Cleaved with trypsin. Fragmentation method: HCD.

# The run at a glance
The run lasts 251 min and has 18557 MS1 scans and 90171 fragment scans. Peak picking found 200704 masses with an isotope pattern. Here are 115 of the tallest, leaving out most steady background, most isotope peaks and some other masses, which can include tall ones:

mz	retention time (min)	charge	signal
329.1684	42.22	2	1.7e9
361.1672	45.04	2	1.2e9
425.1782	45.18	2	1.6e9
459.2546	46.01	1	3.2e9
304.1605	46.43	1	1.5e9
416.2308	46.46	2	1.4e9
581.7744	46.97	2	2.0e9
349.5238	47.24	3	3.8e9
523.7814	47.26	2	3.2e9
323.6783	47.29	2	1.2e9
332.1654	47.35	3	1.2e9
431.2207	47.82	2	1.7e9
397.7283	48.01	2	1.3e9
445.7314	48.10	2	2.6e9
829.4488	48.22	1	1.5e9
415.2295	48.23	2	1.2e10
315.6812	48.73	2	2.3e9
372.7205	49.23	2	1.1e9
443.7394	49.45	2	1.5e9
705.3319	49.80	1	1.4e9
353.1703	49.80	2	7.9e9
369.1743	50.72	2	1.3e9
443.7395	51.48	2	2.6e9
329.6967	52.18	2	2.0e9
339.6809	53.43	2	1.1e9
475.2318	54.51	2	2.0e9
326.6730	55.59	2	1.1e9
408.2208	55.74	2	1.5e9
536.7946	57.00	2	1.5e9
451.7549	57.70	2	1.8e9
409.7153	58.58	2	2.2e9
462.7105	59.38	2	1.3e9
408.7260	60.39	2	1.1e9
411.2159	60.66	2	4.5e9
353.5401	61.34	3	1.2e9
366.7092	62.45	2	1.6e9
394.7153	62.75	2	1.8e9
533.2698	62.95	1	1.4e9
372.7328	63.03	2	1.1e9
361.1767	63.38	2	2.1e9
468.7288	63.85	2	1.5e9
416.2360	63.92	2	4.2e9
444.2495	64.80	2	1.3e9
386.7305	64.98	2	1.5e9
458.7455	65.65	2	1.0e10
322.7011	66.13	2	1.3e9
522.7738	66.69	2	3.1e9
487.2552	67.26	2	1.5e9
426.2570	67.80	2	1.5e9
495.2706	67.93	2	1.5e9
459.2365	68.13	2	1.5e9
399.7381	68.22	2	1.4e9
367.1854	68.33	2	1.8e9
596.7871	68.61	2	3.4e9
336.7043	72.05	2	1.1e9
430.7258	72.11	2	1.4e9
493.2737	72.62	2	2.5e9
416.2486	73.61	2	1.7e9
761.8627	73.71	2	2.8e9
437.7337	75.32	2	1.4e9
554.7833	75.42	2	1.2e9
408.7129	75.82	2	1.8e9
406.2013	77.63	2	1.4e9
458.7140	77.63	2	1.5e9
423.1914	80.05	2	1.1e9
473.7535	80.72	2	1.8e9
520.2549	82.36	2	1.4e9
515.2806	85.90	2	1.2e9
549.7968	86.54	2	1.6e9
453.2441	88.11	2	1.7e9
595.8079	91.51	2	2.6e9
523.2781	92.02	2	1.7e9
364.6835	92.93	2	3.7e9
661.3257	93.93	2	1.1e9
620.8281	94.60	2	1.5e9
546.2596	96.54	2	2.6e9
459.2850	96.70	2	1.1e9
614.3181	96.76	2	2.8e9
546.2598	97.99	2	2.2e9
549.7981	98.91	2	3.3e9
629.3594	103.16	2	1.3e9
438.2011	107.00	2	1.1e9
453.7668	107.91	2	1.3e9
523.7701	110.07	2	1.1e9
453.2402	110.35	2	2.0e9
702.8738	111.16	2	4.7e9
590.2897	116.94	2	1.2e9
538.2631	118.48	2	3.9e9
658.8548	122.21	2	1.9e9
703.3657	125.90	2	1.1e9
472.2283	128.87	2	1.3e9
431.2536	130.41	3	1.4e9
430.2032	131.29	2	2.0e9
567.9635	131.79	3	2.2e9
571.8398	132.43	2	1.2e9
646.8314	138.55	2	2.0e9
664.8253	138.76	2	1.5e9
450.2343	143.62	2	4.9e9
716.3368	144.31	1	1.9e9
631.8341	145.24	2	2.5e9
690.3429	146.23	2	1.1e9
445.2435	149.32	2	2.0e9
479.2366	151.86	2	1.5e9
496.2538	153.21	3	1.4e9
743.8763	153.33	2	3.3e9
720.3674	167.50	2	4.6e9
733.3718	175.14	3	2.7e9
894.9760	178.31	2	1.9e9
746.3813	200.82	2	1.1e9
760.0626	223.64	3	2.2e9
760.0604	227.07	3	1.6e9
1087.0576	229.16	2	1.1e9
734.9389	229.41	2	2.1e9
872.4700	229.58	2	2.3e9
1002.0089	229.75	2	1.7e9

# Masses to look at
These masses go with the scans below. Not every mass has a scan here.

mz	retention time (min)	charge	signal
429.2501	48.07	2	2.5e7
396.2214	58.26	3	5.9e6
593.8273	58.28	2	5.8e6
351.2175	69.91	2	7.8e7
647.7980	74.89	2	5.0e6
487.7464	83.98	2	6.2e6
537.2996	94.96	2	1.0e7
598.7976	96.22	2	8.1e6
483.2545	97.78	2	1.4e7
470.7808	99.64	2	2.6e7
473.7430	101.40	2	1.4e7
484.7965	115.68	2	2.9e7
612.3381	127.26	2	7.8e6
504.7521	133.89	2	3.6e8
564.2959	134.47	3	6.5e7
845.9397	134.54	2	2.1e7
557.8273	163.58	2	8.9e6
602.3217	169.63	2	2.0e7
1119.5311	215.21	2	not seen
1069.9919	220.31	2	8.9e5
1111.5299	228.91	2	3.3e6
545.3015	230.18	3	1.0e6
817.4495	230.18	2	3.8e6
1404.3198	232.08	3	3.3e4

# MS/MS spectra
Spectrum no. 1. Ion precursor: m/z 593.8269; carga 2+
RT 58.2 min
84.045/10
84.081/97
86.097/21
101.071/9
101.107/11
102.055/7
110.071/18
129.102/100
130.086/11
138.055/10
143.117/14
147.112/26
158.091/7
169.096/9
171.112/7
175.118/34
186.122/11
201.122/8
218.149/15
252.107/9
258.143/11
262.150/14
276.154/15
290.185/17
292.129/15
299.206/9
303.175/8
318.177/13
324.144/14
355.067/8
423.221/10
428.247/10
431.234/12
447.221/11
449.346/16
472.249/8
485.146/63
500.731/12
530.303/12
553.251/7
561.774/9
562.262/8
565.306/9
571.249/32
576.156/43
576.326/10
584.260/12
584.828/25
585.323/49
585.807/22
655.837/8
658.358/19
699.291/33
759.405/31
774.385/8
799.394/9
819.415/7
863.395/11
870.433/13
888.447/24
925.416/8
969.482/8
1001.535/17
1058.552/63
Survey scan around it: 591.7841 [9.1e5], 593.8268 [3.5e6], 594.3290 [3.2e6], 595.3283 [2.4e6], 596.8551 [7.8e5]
Proposed sequence: KGLETQVQQR - 0.99
Peak assignments:
immonium E-18 84.045
immonium K-17 84.081
immonium L/I 86.097
immonium Q 101.071
a1 101.107
immonium E 102.055
y1-17 158.091
b2-17 169.096
y1 175.118
b2 186.122
b3 299.206
y2 303.175
b4 428.247
y3 431.234
y4 530.303
y5 658.358
y6 759.405
y7-18 870.433
y7 888.447
y8 1001.535
y9 1058.552

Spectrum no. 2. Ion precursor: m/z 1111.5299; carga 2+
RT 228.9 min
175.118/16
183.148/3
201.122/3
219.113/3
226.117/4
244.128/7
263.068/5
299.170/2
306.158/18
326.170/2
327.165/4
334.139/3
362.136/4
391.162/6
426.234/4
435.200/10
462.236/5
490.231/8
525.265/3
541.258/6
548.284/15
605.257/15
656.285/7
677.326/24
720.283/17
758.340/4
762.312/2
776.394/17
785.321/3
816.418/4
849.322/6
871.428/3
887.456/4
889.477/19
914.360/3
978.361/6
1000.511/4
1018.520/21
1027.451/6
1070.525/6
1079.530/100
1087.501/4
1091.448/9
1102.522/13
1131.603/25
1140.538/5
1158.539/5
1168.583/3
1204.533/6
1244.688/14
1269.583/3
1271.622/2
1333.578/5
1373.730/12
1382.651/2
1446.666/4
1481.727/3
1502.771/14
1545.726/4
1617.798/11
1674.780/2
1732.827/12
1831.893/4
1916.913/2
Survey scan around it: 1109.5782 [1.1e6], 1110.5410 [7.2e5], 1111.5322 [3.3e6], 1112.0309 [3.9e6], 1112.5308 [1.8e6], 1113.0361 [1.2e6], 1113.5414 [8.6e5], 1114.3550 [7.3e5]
Proposed sequence: KDM(ox)VDDEEILELVELEMR - 0.99
Peak assignments:
y1 175.118
b2-18 226.117
b2 244.128
int. DM(ox) 263.068
y2 306.158
b3-64 327.165
int. DM(ox)V 362.136
b3 391.162
b4-64 426.234
y3 435.200
a4 462.236
b4 490.231
b5-64 541.258
y4 548.284
b5 605.257
b6-64 656.285
y5 677.326
b6 720.283
y6 776.394
b7 849.322
y7 889.477
b8 978.361
y8-18 1000.511
y8 1018.520
b9-64 1027.451
prec-64^2 1079.530
b9 1091.448
prec-18^2 1102.522
y9 1131.603
b10-64 1140.538
b10 1204.533
y10 1244.688
b11-64 1269.583
b11 1333.578
y11 1373.730
b12 1446.666
b13-64 1481.727
y12 1502.771
b13 1545.726
y13 1617.798
b14 1674.780
y14 1732.827
y15 1831.893
b16 1916.913

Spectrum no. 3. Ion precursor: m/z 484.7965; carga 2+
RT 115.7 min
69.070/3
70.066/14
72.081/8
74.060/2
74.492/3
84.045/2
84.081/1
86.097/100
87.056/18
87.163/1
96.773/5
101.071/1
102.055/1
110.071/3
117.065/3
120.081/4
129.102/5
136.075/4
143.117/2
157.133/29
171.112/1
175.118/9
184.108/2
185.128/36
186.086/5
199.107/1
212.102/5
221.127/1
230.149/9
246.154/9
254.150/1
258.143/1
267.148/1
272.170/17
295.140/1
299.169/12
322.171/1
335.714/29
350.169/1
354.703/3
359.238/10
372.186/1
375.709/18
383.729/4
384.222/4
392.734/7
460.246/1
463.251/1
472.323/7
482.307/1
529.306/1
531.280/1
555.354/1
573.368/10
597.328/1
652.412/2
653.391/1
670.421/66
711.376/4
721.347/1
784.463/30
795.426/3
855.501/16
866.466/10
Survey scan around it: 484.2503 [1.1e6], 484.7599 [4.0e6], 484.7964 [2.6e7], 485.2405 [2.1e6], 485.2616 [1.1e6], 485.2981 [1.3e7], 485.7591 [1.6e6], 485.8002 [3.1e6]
Proposed sequence: IANPTLLAR - 0.99
Peak assignments:
immonium P 70.066
immonium T 74.060
immonium L/I 86.097
immonium N 87.056
a2 157.133
int. PT-28 171.112
y1 175.118
int. NP-28 184.108
b2 185.128
int. AN 186.086
int. PT 199.107
int. NP 212.102
y2 246.154
b3 299.169
y6^2 335.714
y3 359.238
y7-18^2 383.729
y7-17^2 384.222
y7^2 392.734
y4 472.323
y5-18 555.354
y5 573.368
y6-18 652.412
y6-17 653.391
y6 670.421
y7 784.463
y8 855.501

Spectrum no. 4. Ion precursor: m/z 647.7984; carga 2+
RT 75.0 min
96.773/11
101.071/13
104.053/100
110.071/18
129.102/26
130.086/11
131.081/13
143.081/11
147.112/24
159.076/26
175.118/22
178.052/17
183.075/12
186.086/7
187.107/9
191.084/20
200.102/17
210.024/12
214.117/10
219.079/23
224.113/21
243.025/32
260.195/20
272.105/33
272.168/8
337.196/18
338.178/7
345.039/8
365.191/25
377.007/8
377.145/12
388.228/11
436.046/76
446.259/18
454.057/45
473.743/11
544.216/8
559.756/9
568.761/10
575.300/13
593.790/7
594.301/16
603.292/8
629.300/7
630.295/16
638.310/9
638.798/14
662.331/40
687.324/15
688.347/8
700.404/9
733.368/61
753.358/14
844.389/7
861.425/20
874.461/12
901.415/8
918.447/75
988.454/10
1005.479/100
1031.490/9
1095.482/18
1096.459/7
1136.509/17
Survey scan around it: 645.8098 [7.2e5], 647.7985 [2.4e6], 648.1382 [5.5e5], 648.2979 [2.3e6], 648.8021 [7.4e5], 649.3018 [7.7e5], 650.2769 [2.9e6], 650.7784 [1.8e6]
Proposed sequence: ASMSGQASEGELK - 0.99
Peak assignments:
immonium Q 101.071
immonium M 104.053
y1-18 129.102
y1-17 130.086
a2 131.081
y1 147.112
b2 159.076
int. GQ 186.086
int. SM-28 191.084
int. QA 200.102
int. SM 219.079
y2 260.195
b3-18 272.105
b4 377.145
y4 446.259
b6-18 544.216
y11-18^2 559.756
y11^2 568.761
y5 575.300
prec-18^2 638.798
y6 662.331
y7 733.368
y8 861.425
y9-17 901.415
y9 918.447
y10-17 988.454
y10 1005.479
y11 1136.509

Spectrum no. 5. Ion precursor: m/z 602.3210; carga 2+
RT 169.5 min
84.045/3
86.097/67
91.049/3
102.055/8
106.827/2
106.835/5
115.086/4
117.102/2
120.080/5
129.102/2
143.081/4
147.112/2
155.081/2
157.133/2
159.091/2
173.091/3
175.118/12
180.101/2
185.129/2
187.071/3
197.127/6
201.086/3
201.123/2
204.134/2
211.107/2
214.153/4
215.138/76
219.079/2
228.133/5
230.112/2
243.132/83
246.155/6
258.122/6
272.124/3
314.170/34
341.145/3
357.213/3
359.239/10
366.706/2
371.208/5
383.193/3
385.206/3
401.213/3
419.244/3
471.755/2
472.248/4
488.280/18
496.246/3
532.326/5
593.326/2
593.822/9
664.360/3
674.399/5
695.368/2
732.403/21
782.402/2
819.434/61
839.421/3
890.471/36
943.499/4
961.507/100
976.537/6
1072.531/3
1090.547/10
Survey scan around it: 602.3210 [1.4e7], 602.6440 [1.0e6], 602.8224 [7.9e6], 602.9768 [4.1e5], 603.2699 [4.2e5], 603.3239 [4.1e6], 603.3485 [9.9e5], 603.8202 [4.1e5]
Proposed sequence: unassigned

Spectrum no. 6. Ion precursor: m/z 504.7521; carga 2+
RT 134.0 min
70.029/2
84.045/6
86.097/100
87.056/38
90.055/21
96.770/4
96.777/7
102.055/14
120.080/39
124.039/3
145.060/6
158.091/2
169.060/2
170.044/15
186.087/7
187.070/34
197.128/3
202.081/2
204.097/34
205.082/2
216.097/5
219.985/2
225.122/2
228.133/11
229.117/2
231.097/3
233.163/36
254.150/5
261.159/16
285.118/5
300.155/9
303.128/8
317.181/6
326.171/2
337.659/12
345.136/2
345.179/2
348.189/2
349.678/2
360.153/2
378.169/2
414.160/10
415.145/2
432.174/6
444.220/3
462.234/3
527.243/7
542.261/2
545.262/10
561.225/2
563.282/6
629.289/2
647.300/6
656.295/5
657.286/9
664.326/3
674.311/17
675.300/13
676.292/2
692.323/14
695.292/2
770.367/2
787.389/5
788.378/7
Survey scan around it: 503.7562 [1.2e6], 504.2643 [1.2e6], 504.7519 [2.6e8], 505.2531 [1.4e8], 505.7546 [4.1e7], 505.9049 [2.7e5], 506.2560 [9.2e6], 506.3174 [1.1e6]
Proposed sequence: FLSNTELNA - 0.99
Peak assignments:
immonium E-18 84.045
immonium L/I 86.097
immonium N 87.056
y1 90.055
immonium E 102.055
immonium F 120.080
y2-18 186.087
y2-17 187.070
int. SN 202.081
y2 204.097
int. NT 216.097
int. LN 228.133
int. TE 231.097
a2 233.163
b2 261.159
int. SNT-18 285.118
y3-17 300.155
int. SNT 303.128
y3 317.181
b3 348.189
int. SNTE 432.174
b4-18 444.220
b4 462.234
b5-18 545.262
b5 563.282
a6 664.326
b6-18 674.311
b6-17 675.300
b6 692.323
b7-18 787.389
b7-17 788.378

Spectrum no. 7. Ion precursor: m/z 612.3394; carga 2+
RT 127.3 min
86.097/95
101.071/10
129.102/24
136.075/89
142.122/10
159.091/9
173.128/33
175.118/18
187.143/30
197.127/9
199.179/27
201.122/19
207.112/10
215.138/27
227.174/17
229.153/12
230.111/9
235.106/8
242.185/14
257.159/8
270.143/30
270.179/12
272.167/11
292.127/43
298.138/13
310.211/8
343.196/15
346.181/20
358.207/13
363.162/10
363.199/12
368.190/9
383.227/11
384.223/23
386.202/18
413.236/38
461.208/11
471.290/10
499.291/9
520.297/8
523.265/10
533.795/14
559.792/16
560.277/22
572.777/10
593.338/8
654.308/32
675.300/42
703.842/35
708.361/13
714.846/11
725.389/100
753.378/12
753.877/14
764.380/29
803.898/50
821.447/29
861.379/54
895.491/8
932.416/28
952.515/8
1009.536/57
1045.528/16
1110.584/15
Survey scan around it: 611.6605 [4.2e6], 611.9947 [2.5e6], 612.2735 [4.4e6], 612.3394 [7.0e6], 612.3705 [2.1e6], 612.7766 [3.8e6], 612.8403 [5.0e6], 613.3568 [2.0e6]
Proposed sequence: ITGGGLPENLPR - 0.99
Peak assignments:
immonium L/I 86.097
y1 175.118
a2 187.143
b2-18 197.127
b2 215.138
y2 272.167
a5 358.207
y6^2 363.199
b5-18 368.190
b5 386.202
a6 471.290
b6 499.291
y6-17 708.361
b8 725.389
y7-17 821.447
y8 895.491
b10 952.515
y10 1009.536
y11 1110.584

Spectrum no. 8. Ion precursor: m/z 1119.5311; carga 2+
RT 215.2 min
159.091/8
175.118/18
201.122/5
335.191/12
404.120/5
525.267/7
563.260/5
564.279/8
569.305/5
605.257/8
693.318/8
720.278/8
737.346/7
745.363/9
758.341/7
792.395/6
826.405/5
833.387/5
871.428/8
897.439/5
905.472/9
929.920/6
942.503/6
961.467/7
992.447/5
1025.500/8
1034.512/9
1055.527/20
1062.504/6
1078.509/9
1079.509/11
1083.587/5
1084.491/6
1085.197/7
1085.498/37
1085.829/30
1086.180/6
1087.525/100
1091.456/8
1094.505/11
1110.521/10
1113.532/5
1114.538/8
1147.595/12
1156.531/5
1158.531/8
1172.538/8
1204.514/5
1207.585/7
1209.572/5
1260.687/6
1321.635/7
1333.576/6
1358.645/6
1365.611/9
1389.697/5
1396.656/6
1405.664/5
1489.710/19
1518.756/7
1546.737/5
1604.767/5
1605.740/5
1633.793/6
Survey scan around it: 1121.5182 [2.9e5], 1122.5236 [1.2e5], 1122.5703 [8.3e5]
Against scan 2, the neutral mass is about 16.00 Da heavier. Shared peaks include that scan's b5, b6, b9, b11 and y1. Shifted by that mass: scan 2's y4 to 564.279, y5 to 693.318, y6 to 792.395, y7 to 905.472, y8 to 1034.512.
Proposed sequence: KDM(ox)VDDEEILELVELEM(ox)R - 0.99
Peak assignments:
y1 175.118
y4 564.279
b5 605.257
y5 693.318
b6 720.278
y6 792.395
y7 905.472
y8 1034.512
prec-64^2 1087.525
b9 1091.456
prec-18^2 1110.521
y9 1147.595
y10 1260.687
b11 1333.576
y12 1518.756
y13 1633.793

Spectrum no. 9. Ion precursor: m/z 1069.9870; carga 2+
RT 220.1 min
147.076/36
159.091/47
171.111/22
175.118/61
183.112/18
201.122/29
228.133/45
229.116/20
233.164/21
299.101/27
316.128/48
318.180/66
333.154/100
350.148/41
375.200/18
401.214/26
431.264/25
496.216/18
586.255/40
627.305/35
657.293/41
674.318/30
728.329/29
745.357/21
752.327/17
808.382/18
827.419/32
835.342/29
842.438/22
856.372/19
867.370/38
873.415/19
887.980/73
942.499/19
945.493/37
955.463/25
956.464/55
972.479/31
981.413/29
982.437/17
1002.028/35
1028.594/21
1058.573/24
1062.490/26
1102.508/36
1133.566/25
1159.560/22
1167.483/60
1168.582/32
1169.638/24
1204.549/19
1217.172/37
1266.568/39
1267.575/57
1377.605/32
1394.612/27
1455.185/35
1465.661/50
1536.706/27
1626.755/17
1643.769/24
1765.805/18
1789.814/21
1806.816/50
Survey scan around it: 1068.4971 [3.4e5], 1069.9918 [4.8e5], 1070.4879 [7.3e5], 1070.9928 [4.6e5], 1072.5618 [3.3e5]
Proposed sequence: AGVFNNAAQVWNHSFYWQ - 0.99
Peak assignments:
y1 147.076
immonium W 159.091
b3 228.133
y2-17 316.128
y2 333.154
int. YW 350.148
b4 375.200
y3 496.216
b6-17 586.255
b7-17 657.293
b7 674.318
b8-17 728.329
b8 745.357
b9-17 856.372
y6 867.370
b9 873.415
b10-17 955.463
b10 972.479
y7 981.413
y8 1167.483
y9 1266.568
y9 iso1 1267.575
y10-17 1377.605
y10 1394.612
y11 1465.661
y12 1536.706
b15-17 1626.755
b15 1643.769
b16-17 1789.814
b16 1806.816

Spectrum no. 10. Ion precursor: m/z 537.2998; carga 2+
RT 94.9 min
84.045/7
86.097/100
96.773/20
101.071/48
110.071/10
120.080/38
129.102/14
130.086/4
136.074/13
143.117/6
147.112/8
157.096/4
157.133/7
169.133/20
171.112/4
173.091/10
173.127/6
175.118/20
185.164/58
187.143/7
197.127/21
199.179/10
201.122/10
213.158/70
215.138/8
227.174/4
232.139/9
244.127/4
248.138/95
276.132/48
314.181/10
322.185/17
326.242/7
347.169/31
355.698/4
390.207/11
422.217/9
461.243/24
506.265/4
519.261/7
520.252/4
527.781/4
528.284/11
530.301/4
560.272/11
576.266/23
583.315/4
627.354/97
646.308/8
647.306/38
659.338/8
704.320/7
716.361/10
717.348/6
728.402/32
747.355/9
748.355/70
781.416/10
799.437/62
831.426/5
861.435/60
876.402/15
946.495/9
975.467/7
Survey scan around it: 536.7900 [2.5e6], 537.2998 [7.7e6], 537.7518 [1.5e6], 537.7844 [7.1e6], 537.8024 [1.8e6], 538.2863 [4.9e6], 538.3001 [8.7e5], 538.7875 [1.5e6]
Proposed sequence: VLLTADAGTGR - 0.99
Peak assignments:
immonium L/I 86.097
y1 175.118
a2 185.164
b2 213.158
y2 232.139
b3 326.242
y4 390.207
y9-18^2 422.217
y5 461.243
y6 576.266
y7 647.306
y8 748.355
y9 861.435

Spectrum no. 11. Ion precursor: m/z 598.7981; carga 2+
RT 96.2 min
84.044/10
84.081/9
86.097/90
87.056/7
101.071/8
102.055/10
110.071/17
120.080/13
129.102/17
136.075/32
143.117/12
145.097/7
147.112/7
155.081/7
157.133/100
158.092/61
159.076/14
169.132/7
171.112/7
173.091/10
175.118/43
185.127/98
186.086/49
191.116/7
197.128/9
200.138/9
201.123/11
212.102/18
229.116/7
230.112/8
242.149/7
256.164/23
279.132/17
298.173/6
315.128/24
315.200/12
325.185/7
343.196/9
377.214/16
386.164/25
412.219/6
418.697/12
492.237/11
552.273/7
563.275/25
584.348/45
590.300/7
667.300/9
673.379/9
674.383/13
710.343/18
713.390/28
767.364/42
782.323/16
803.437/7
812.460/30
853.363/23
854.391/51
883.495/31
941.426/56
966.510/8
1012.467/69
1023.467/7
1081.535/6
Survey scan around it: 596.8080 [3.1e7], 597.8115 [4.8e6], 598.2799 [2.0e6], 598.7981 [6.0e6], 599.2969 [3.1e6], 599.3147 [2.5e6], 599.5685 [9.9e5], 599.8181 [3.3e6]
Proposed sequence: ALASSGFADTTR - 0.99
Peak assignments:
immonium L/I 86.097
immonium F 120.080
a2 157.133
y1-17 158.092
int. AS 159.076
y1 175.118
b2 185.127
b3 256.164
a4 315.200
b4-18 325.185
b4 343.196
y3 377.214
b5-18 412.219
y8-18^2 418.697
y4 492.237
y5 563.275
y6 710.343
y7 767.364
y8 854.391
y9 941.426
y10 1012.467

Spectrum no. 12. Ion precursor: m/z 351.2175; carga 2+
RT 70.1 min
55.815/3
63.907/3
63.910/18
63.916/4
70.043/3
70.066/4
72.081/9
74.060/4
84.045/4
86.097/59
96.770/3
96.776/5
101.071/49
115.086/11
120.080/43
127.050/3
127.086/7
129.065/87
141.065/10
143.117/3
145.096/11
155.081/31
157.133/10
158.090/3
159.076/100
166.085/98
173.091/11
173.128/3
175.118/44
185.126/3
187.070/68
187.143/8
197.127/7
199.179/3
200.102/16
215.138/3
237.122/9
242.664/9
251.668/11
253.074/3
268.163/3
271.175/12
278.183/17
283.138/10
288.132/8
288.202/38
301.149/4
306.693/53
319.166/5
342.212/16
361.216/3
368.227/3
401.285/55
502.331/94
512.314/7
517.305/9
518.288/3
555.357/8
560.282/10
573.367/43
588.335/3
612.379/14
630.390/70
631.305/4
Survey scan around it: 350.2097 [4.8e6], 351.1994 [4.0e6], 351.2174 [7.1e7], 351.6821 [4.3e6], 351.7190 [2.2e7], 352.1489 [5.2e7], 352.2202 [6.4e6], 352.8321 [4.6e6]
Proposed sequence: AGATILR - 0.99
Peak assignments:
immonium T 74.060
immonium L/I 86.097
a2 101.071
b2 129.065
int. AT-28 145.096
int. AT-18 155.081
y1-17 158.090
int. AT 173.091
y1 175.118
int. TI-28 187.143
int. TI-18 197.127
b3 200.102
int. TI 215.138
y4-18^2 242.664
y4^2 251.668
y2-17 271.175
y5-18^2 278.183
b4-18 283.138
y2 288.202
b4 301.149
y6-18^2 306.693
prec-18^2 342.212
y3 401.285
y4 502.331
y5-18 555.357
y5 573.367
y6-18 612.379
y6 630.390

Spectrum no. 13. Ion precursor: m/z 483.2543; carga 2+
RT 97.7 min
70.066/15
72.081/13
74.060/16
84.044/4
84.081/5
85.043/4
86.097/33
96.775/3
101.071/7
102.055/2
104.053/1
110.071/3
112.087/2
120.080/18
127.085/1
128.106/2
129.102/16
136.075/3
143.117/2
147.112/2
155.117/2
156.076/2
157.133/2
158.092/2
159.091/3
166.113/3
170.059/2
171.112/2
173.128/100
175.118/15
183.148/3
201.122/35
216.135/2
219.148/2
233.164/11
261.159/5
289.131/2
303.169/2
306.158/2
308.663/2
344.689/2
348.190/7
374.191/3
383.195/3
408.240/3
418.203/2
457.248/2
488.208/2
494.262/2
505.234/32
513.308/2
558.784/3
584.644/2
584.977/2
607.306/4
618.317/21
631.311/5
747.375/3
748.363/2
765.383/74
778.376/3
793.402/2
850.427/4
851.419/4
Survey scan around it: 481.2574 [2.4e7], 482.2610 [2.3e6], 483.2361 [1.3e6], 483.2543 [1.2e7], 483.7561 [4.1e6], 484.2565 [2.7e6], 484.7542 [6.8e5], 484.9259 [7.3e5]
Proposed sequence: TVFLSQDR - 0.98
Peak assignments:
immonium V 72.081
a1 74.060
immonium Q-17 84.044
immonium L/I 86.097
immonium Q 101.071
immonium R-17 112.087
immonium F 120.080
y1-17 158.092
a2 173.128
y1 175.118
b2 201.122
int. FL-28 233.164
int. FL 261.159
b3 348.190
y6-18^2 374.191
y6^2 383.195
y3 418.203
y4-17 488.208
y4 505.234
y5 618.317
y6-18 747.375
y6-17 748.363
y6 765.383

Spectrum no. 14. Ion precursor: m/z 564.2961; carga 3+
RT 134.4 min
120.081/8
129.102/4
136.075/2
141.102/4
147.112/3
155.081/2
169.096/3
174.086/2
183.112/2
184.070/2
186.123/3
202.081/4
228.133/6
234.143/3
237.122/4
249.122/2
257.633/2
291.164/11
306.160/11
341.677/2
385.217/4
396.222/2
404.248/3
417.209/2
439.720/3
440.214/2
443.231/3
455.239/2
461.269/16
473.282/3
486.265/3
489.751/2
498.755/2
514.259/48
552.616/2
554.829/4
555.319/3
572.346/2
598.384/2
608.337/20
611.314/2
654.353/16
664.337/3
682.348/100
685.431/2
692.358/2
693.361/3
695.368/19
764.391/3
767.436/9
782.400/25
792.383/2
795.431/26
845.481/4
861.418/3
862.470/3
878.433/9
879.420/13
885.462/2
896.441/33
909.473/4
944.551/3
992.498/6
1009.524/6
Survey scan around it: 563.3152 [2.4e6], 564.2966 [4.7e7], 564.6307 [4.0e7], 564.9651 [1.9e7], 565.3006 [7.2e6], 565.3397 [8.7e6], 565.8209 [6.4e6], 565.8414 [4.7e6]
Proposed sequence: REVEPALNSSFGLGSK - 0.99
Peak assignments:
immonium F 120.081
y1-18 129.102
int. PA-28 141.102
y1 147.112
int. PA 169.096
int. NS-28 174.086
int. NS-18 184.070
int. NS 202.081
int. LN 228.133
y2 234.143
b4-17^2 249.122
b4^2 257.633
y3 291.164
b5^2 306.160
b6^2 341.677
b3 385.217
int. PALN 396.222
y4 404.248
y9-18^2 439.720
y9-17^2 440.214
b8^2 455.239
y5 461.269
a4 486.265
b9-18^2 489.751
b9^2 498.755
b4 514.259
y6 608.337
b5 611.314
a6 654.353
b6-18 664.337
b6 682.348
y7 695.368
y8-18 764.391
a7 767.436
y8 782.400
b7 795.431
y9-18 878.433
y9-17 879.420
y9 896.441
b8 909.473
y10-17 992.498
y10 1009.524

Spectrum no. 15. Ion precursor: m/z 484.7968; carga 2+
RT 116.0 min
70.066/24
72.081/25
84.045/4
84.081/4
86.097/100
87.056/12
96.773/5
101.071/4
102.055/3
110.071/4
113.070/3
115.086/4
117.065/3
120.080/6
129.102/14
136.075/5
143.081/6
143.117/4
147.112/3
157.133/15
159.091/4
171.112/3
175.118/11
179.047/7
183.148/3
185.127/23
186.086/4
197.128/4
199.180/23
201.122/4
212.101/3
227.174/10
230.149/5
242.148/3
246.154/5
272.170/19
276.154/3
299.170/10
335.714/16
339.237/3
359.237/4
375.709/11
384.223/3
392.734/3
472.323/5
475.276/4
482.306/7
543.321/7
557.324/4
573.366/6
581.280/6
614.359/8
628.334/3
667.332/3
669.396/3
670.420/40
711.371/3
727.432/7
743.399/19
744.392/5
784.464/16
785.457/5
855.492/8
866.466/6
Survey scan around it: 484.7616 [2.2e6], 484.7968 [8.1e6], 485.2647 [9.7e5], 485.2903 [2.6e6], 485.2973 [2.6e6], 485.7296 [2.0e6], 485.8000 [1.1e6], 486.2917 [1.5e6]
Same precursor as scan 3 and at about the same time. The peaks in common include scan 3's y3, y4, y5, y6, y6^2, y7, y7^2 and y8.
Proposed sequence: IANPTLLAR - 0.99
Peak assignments:
immonium P 70.066
immonium L/I 86.097
immonium N 87.056
a2 157.133
y1 175.118
b2 185.127
int. AN 186.086
int. LL-28 199.180
int. NP 212.101
int. LL 227.174
y2 246.154
b3 299.170
y6^2 335.714
y3 359.237
y7-17^2 384.223
y7^2 392.734
y4 472.323
y5 573.366
y6 670.420
y7 784.464
y8 855.492

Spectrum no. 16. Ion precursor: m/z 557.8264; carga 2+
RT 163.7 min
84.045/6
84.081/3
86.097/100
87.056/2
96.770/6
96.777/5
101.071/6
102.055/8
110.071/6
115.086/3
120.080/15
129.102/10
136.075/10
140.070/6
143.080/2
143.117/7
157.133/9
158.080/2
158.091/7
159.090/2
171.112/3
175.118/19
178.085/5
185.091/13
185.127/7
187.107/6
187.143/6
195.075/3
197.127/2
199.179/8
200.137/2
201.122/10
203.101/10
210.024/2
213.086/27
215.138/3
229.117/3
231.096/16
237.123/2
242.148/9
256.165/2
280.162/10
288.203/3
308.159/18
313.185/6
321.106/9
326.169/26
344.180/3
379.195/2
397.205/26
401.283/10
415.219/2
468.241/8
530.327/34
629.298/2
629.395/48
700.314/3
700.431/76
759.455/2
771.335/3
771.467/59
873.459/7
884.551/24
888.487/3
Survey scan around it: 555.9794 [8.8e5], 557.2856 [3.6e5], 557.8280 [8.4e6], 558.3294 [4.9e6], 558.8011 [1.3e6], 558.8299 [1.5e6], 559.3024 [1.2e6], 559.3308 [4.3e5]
Proposed sequence: ETLAAVEILR - 0.99
Peak assignments:
immonium E-18 84.045
immonium L/I 86.097
a1 102.055
int. AA-28 115.086
int. AA 143.080
int. AV-28 143.117
int. LA-28 157.133
y1-17 158.091
int. AV 171.112
y1 175.118
int. LA 185.127
int. TL-28 187.143
int. TL-18 197.127
int. VE-28 201.122
a2 203.101
b2-18 213.086
int. TL 215.138
int. VE 229.117
b2 231.096
int. AAV 242.148
int. LAA 256.165
y2 288.203
b3-18 326.169
b3 344.180
b4-18 397.205
y3 401.283
b4 415.219
b5-18 468.241
y4 530.327
y5 629.395
y6 700.431
y7 771.467
y8 884.551

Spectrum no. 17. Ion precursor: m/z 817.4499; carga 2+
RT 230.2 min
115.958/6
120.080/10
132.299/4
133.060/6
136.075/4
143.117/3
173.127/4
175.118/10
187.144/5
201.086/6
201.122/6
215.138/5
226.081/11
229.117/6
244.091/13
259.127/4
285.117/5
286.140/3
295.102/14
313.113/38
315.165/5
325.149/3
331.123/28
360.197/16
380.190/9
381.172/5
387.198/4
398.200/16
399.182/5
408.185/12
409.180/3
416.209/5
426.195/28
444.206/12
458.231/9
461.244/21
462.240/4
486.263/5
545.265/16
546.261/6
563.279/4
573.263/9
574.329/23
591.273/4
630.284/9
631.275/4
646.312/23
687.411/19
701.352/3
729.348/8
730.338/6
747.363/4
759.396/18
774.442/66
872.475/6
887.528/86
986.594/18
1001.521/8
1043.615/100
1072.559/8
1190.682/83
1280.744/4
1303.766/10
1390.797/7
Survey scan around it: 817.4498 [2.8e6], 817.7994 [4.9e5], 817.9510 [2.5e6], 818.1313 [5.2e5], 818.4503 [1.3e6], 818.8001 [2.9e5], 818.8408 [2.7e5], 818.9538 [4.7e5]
Proposed sequence: ENSLFGVLSLLTGQR - 0.99
Peak assignments:
immonium F 120.080
int. SL-28 173.127
y1 175.118
int. LT-28 187.144
int. SL 201.122
int. LT 215.138
b2-18 226.081
b2 244.091
b3-18 313.113
int. NSL 315.165
b3 331.123
y3 360.197
a4 416.209
b4-18 426.195
b4 444.206
y4 461.244
a5 563.279
b5-18 573.263
y5 574.329
b5 591.273
b6-18 630.284
b6-17 631.275
y6 687.411
b7-18 729.348
b7-17 730.338
b7 747.363
y7 774.442
y8 887.528
y9 986.594
y10 1043.615
y11 1190.682
y12 1303.766
y13 1390.797

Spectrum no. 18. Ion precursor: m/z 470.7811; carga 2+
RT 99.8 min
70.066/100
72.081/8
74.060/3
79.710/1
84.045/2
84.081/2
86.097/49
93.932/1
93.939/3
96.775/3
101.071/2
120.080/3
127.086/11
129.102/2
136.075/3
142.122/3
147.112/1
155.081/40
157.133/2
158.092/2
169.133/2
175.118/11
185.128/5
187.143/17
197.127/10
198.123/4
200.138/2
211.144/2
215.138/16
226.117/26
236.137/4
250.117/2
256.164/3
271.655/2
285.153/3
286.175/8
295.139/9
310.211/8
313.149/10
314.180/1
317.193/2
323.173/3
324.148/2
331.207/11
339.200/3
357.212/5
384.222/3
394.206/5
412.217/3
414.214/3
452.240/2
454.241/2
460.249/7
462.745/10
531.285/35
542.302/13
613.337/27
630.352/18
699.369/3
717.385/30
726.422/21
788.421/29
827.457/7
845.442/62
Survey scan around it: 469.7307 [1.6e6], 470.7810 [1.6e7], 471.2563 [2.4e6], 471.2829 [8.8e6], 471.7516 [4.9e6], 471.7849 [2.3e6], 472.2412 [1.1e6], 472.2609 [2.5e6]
Proposed sequence: ITIAAPGAAR - 0.99
Peak assignments:
immonium P 70.066
immonium T 74.060
immonium L/I 86.097
int. PG-28 127.086
int. PG 155.081
int. IA-28 157.133
y1-17 158.092
y1 175.118
int. IA 185.128
a2 187.143
b2-18 197.127
b2 215.138
int. APG 226.117
y5^2 236.137
int. IAA 256.164
y6^2 271.655
int. TIA 286.175
b3-18 310.211
y3 317.193
int. TIAA 357.212
y5-17 454.241
y6 542.302
y7 613.337
y8 726.422

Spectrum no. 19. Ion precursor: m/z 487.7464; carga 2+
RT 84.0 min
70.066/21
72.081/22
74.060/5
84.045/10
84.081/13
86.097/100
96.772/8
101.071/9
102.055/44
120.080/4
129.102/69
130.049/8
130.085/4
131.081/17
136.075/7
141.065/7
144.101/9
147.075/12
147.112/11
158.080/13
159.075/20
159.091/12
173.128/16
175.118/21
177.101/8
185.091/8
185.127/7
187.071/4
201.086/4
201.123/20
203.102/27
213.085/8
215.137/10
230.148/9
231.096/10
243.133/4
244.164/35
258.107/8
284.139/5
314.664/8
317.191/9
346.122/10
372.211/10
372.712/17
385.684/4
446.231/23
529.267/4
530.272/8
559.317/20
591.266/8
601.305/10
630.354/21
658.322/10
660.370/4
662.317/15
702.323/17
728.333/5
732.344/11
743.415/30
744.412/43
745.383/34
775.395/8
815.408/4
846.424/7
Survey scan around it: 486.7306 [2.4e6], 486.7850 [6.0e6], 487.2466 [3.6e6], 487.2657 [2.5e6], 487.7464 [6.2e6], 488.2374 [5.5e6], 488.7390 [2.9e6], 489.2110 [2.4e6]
Proposed sequence: EGASALEAAR - 0.95
Peak assignments:
immonium E-18 84.045
immonium L/I 86.097
a1 102.055
a2 159.075
y1 175.118
b2 187.071
b3 258.107
y3 317.191
y4 446.231
y5 559.317
y6 630.354

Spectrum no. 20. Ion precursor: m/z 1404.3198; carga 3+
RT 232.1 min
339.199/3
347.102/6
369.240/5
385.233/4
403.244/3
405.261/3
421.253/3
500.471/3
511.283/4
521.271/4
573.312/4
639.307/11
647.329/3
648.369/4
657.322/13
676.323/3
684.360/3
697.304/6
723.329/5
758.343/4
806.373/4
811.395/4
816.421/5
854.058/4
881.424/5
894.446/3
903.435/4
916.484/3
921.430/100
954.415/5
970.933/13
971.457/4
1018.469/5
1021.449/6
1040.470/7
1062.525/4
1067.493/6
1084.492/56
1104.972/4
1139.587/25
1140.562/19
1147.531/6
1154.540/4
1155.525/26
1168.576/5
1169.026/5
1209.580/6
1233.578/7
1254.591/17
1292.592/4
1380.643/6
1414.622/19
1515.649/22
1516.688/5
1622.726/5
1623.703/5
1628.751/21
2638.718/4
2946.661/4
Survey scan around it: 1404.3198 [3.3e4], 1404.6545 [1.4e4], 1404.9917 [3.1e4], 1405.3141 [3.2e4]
Proposed sequence: no peptide assigned

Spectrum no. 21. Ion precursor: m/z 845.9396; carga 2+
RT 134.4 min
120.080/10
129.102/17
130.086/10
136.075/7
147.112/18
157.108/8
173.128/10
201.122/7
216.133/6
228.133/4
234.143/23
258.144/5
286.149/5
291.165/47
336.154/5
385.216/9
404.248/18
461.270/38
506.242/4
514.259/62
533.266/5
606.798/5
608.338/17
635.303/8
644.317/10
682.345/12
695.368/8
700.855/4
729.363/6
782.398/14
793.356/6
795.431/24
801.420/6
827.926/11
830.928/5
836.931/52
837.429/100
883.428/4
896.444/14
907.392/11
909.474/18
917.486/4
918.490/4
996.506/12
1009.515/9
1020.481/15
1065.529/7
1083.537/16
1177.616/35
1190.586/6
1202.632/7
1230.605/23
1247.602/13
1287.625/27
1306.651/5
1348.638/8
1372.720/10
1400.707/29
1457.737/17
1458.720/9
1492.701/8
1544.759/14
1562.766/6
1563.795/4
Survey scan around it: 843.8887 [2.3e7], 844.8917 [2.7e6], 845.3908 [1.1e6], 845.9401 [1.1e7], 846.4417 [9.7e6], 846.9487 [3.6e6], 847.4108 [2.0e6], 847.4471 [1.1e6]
The same neutral mass as scan 14, at another charge and at about the same time. Recurring here: scan 14's y2, y3, y4, y5, y6, y7, y8 and y9.
Proposed sequence: REVEPALNSSFGLGSK - 0.99
Peak assignments:
immonium F 120.080
y1-18 129.102
y1-17 130.086
y1 147.112
y2-18 216.133
int. LN 228.133
y2 234.143
int. LGS 258.144
b2 286.149
y3 291.165
b3 385.216
y4 404.248
y5 461.270
b4 514.259
b10-18^2 533.266
b11-18^2 606.798
y6 608.338
b12^2 644.317
b6 682.345
y7 695.368
b13^2 700.855
b14^2 729.363
y8 782.398
b7 795.431
prec-18^2 836.931
prec-17^2 837.429
y9 896.444
b8 909.474
b9 996.506
b10-18 1065.529
b10 1083.537
y12 1177.616
b11 1230.605
b12 1287.625
y13 1306.651
a13 1372.720
b13 1400.707
b14 1457.737
b15 1544.759

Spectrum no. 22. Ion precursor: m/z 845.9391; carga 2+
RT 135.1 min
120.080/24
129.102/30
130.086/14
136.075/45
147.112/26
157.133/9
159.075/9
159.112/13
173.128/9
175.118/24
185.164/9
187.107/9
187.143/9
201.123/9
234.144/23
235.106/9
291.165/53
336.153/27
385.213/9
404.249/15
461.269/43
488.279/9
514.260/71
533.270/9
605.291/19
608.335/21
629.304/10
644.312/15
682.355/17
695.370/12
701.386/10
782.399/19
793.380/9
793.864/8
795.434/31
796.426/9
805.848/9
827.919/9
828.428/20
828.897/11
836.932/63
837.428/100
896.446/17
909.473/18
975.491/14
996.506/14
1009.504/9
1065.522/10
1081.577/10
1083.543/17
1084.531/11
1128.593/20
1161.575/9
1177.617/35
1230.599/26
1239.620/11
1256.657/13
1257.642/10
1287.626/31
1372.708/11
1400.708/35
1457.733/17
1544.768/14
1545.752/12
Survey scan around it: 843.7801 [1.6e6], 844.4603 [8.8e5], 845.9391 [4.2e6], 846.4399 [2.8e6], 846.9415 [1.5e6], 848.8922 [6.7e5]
Same precursor as scan 21. Shared peaks include that scan's y3, y4, y5, y6, y7, y8, y9 and y12.
Proposed sequence: REVEPALNSSFGLGSK - 0.99
Peak assignments:
immonium F 120.080
y1-18 129.102
y1-17 130.086
y1 147.112
y2 234.144
int. SF 235.106
y3 291.165
b3 385.213
y4 404.249
y5 461.269
b4 514.260
b10-18^2 533.270
y6 608.335
b12^2 644.312
b6 682.355
y7 695.370
y8 782.399
b7 795.434
prec-18^2 836.932
prec-17^2 837.428
y9 896.446
b8 909.473
b9 996.506
b10-18 1065.522
b10 1083.543
y12 1177.617
b11 1230.599
b12 1287.626
a13 1372.708
b13 1400.708
b14 1457.733
b15 1544.768

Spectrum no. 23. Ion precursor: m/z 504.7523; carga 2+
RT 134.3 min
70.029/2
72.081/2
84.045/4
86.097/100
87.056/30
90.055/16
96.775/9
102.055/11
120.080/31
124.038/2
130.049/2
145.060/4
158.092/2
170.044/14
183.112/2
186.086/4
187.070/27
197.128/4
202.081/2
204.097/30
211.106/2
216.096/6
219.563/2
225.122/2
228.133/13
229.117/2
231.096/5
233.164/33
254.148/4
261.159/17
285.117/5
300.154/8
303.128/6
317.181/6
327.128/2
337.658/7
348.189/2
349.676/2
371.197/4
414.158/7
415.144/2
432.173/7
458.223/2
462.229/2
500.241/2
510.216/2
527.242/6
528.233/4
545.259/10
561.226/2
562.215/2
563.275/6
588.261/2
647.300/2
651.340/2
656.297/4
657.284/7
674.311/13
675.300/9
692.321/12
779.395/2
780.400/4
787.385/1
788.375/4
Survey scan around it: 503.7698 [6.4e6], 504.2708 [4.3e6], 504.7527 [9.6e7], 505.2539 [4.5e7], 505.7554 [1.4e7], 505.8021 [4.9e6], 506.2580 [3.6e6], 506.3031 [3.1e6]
The same precursor as scan 6 and at about the same time. Shared peaks include scan 6's b2, b3, b4, b5, b6, y1, y2 and y3.
Proposed sequence: FLSNTELNA - 0.99
Peak assignments:
immonium E-18 84.045
immonium L/I 86.097
immonium N 87.056
y1 90.055
immonium E 102.055
immonium F 120.080
y2-18 186.086
y2-17 187.070
int. SN 202.081
y2 204.097
int. NT 216.096
int. LN 228.133
int. TE 231.096
a2 233.164
b2 261.159
int. SNT-18 285.117
y3-17 300.154
int. SNT 303.128
y3 317.181
b3 348.189
int. SNTE 432.173
int. NTEL 458.223
b4 462.229
b5-18 545.259
b5 563.275
b6-18 674.311
b6-17 675.300
b6 692.321
b7-18 787.385
b7-17 788.375

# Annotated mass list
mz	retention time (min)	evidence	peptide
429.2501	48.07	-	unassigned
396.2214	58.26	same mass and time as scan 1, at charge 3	KGLETQVQQR
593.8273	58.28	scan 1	KGLETQVQQR
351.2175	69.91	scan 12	AGATILR
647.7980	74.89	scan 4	ASMSGQASEGELK
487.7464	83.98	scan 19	EGASALEAAR
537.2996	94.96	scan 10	VLLTADAGTGR
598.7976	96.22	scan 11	ALASSGFADTTR
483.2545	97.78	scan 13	TVFLSQDR
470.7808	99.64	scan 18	ITIAAPGAAR
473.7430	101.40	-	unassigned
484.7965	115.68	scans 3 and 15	IANPTLLAR
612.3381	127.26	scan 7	ITGGGLPENLPR
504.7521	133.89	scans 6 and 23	FLSNTELNA
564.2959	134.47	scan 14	REVEPALNSSFGLGSK
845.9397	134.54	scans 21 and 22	REVEPALNSSFGLGSK
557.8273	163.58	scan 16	ETLAAVEILR
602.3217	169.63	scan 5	unassigned
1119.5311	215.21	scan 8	KDM(ox)VDDEEILELVELEM(ox)R
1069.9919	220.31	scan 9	AGVFNNAAQVWNHSFYWQ
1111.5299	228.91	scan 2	KDM(ox)VDDEEILELVELEMR
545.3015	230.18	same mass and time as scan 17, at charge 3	ENSLFGVLSLLTGQR
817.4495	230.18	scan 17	ENSLFGVLSLLTGQR
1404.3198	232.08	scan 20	unassigned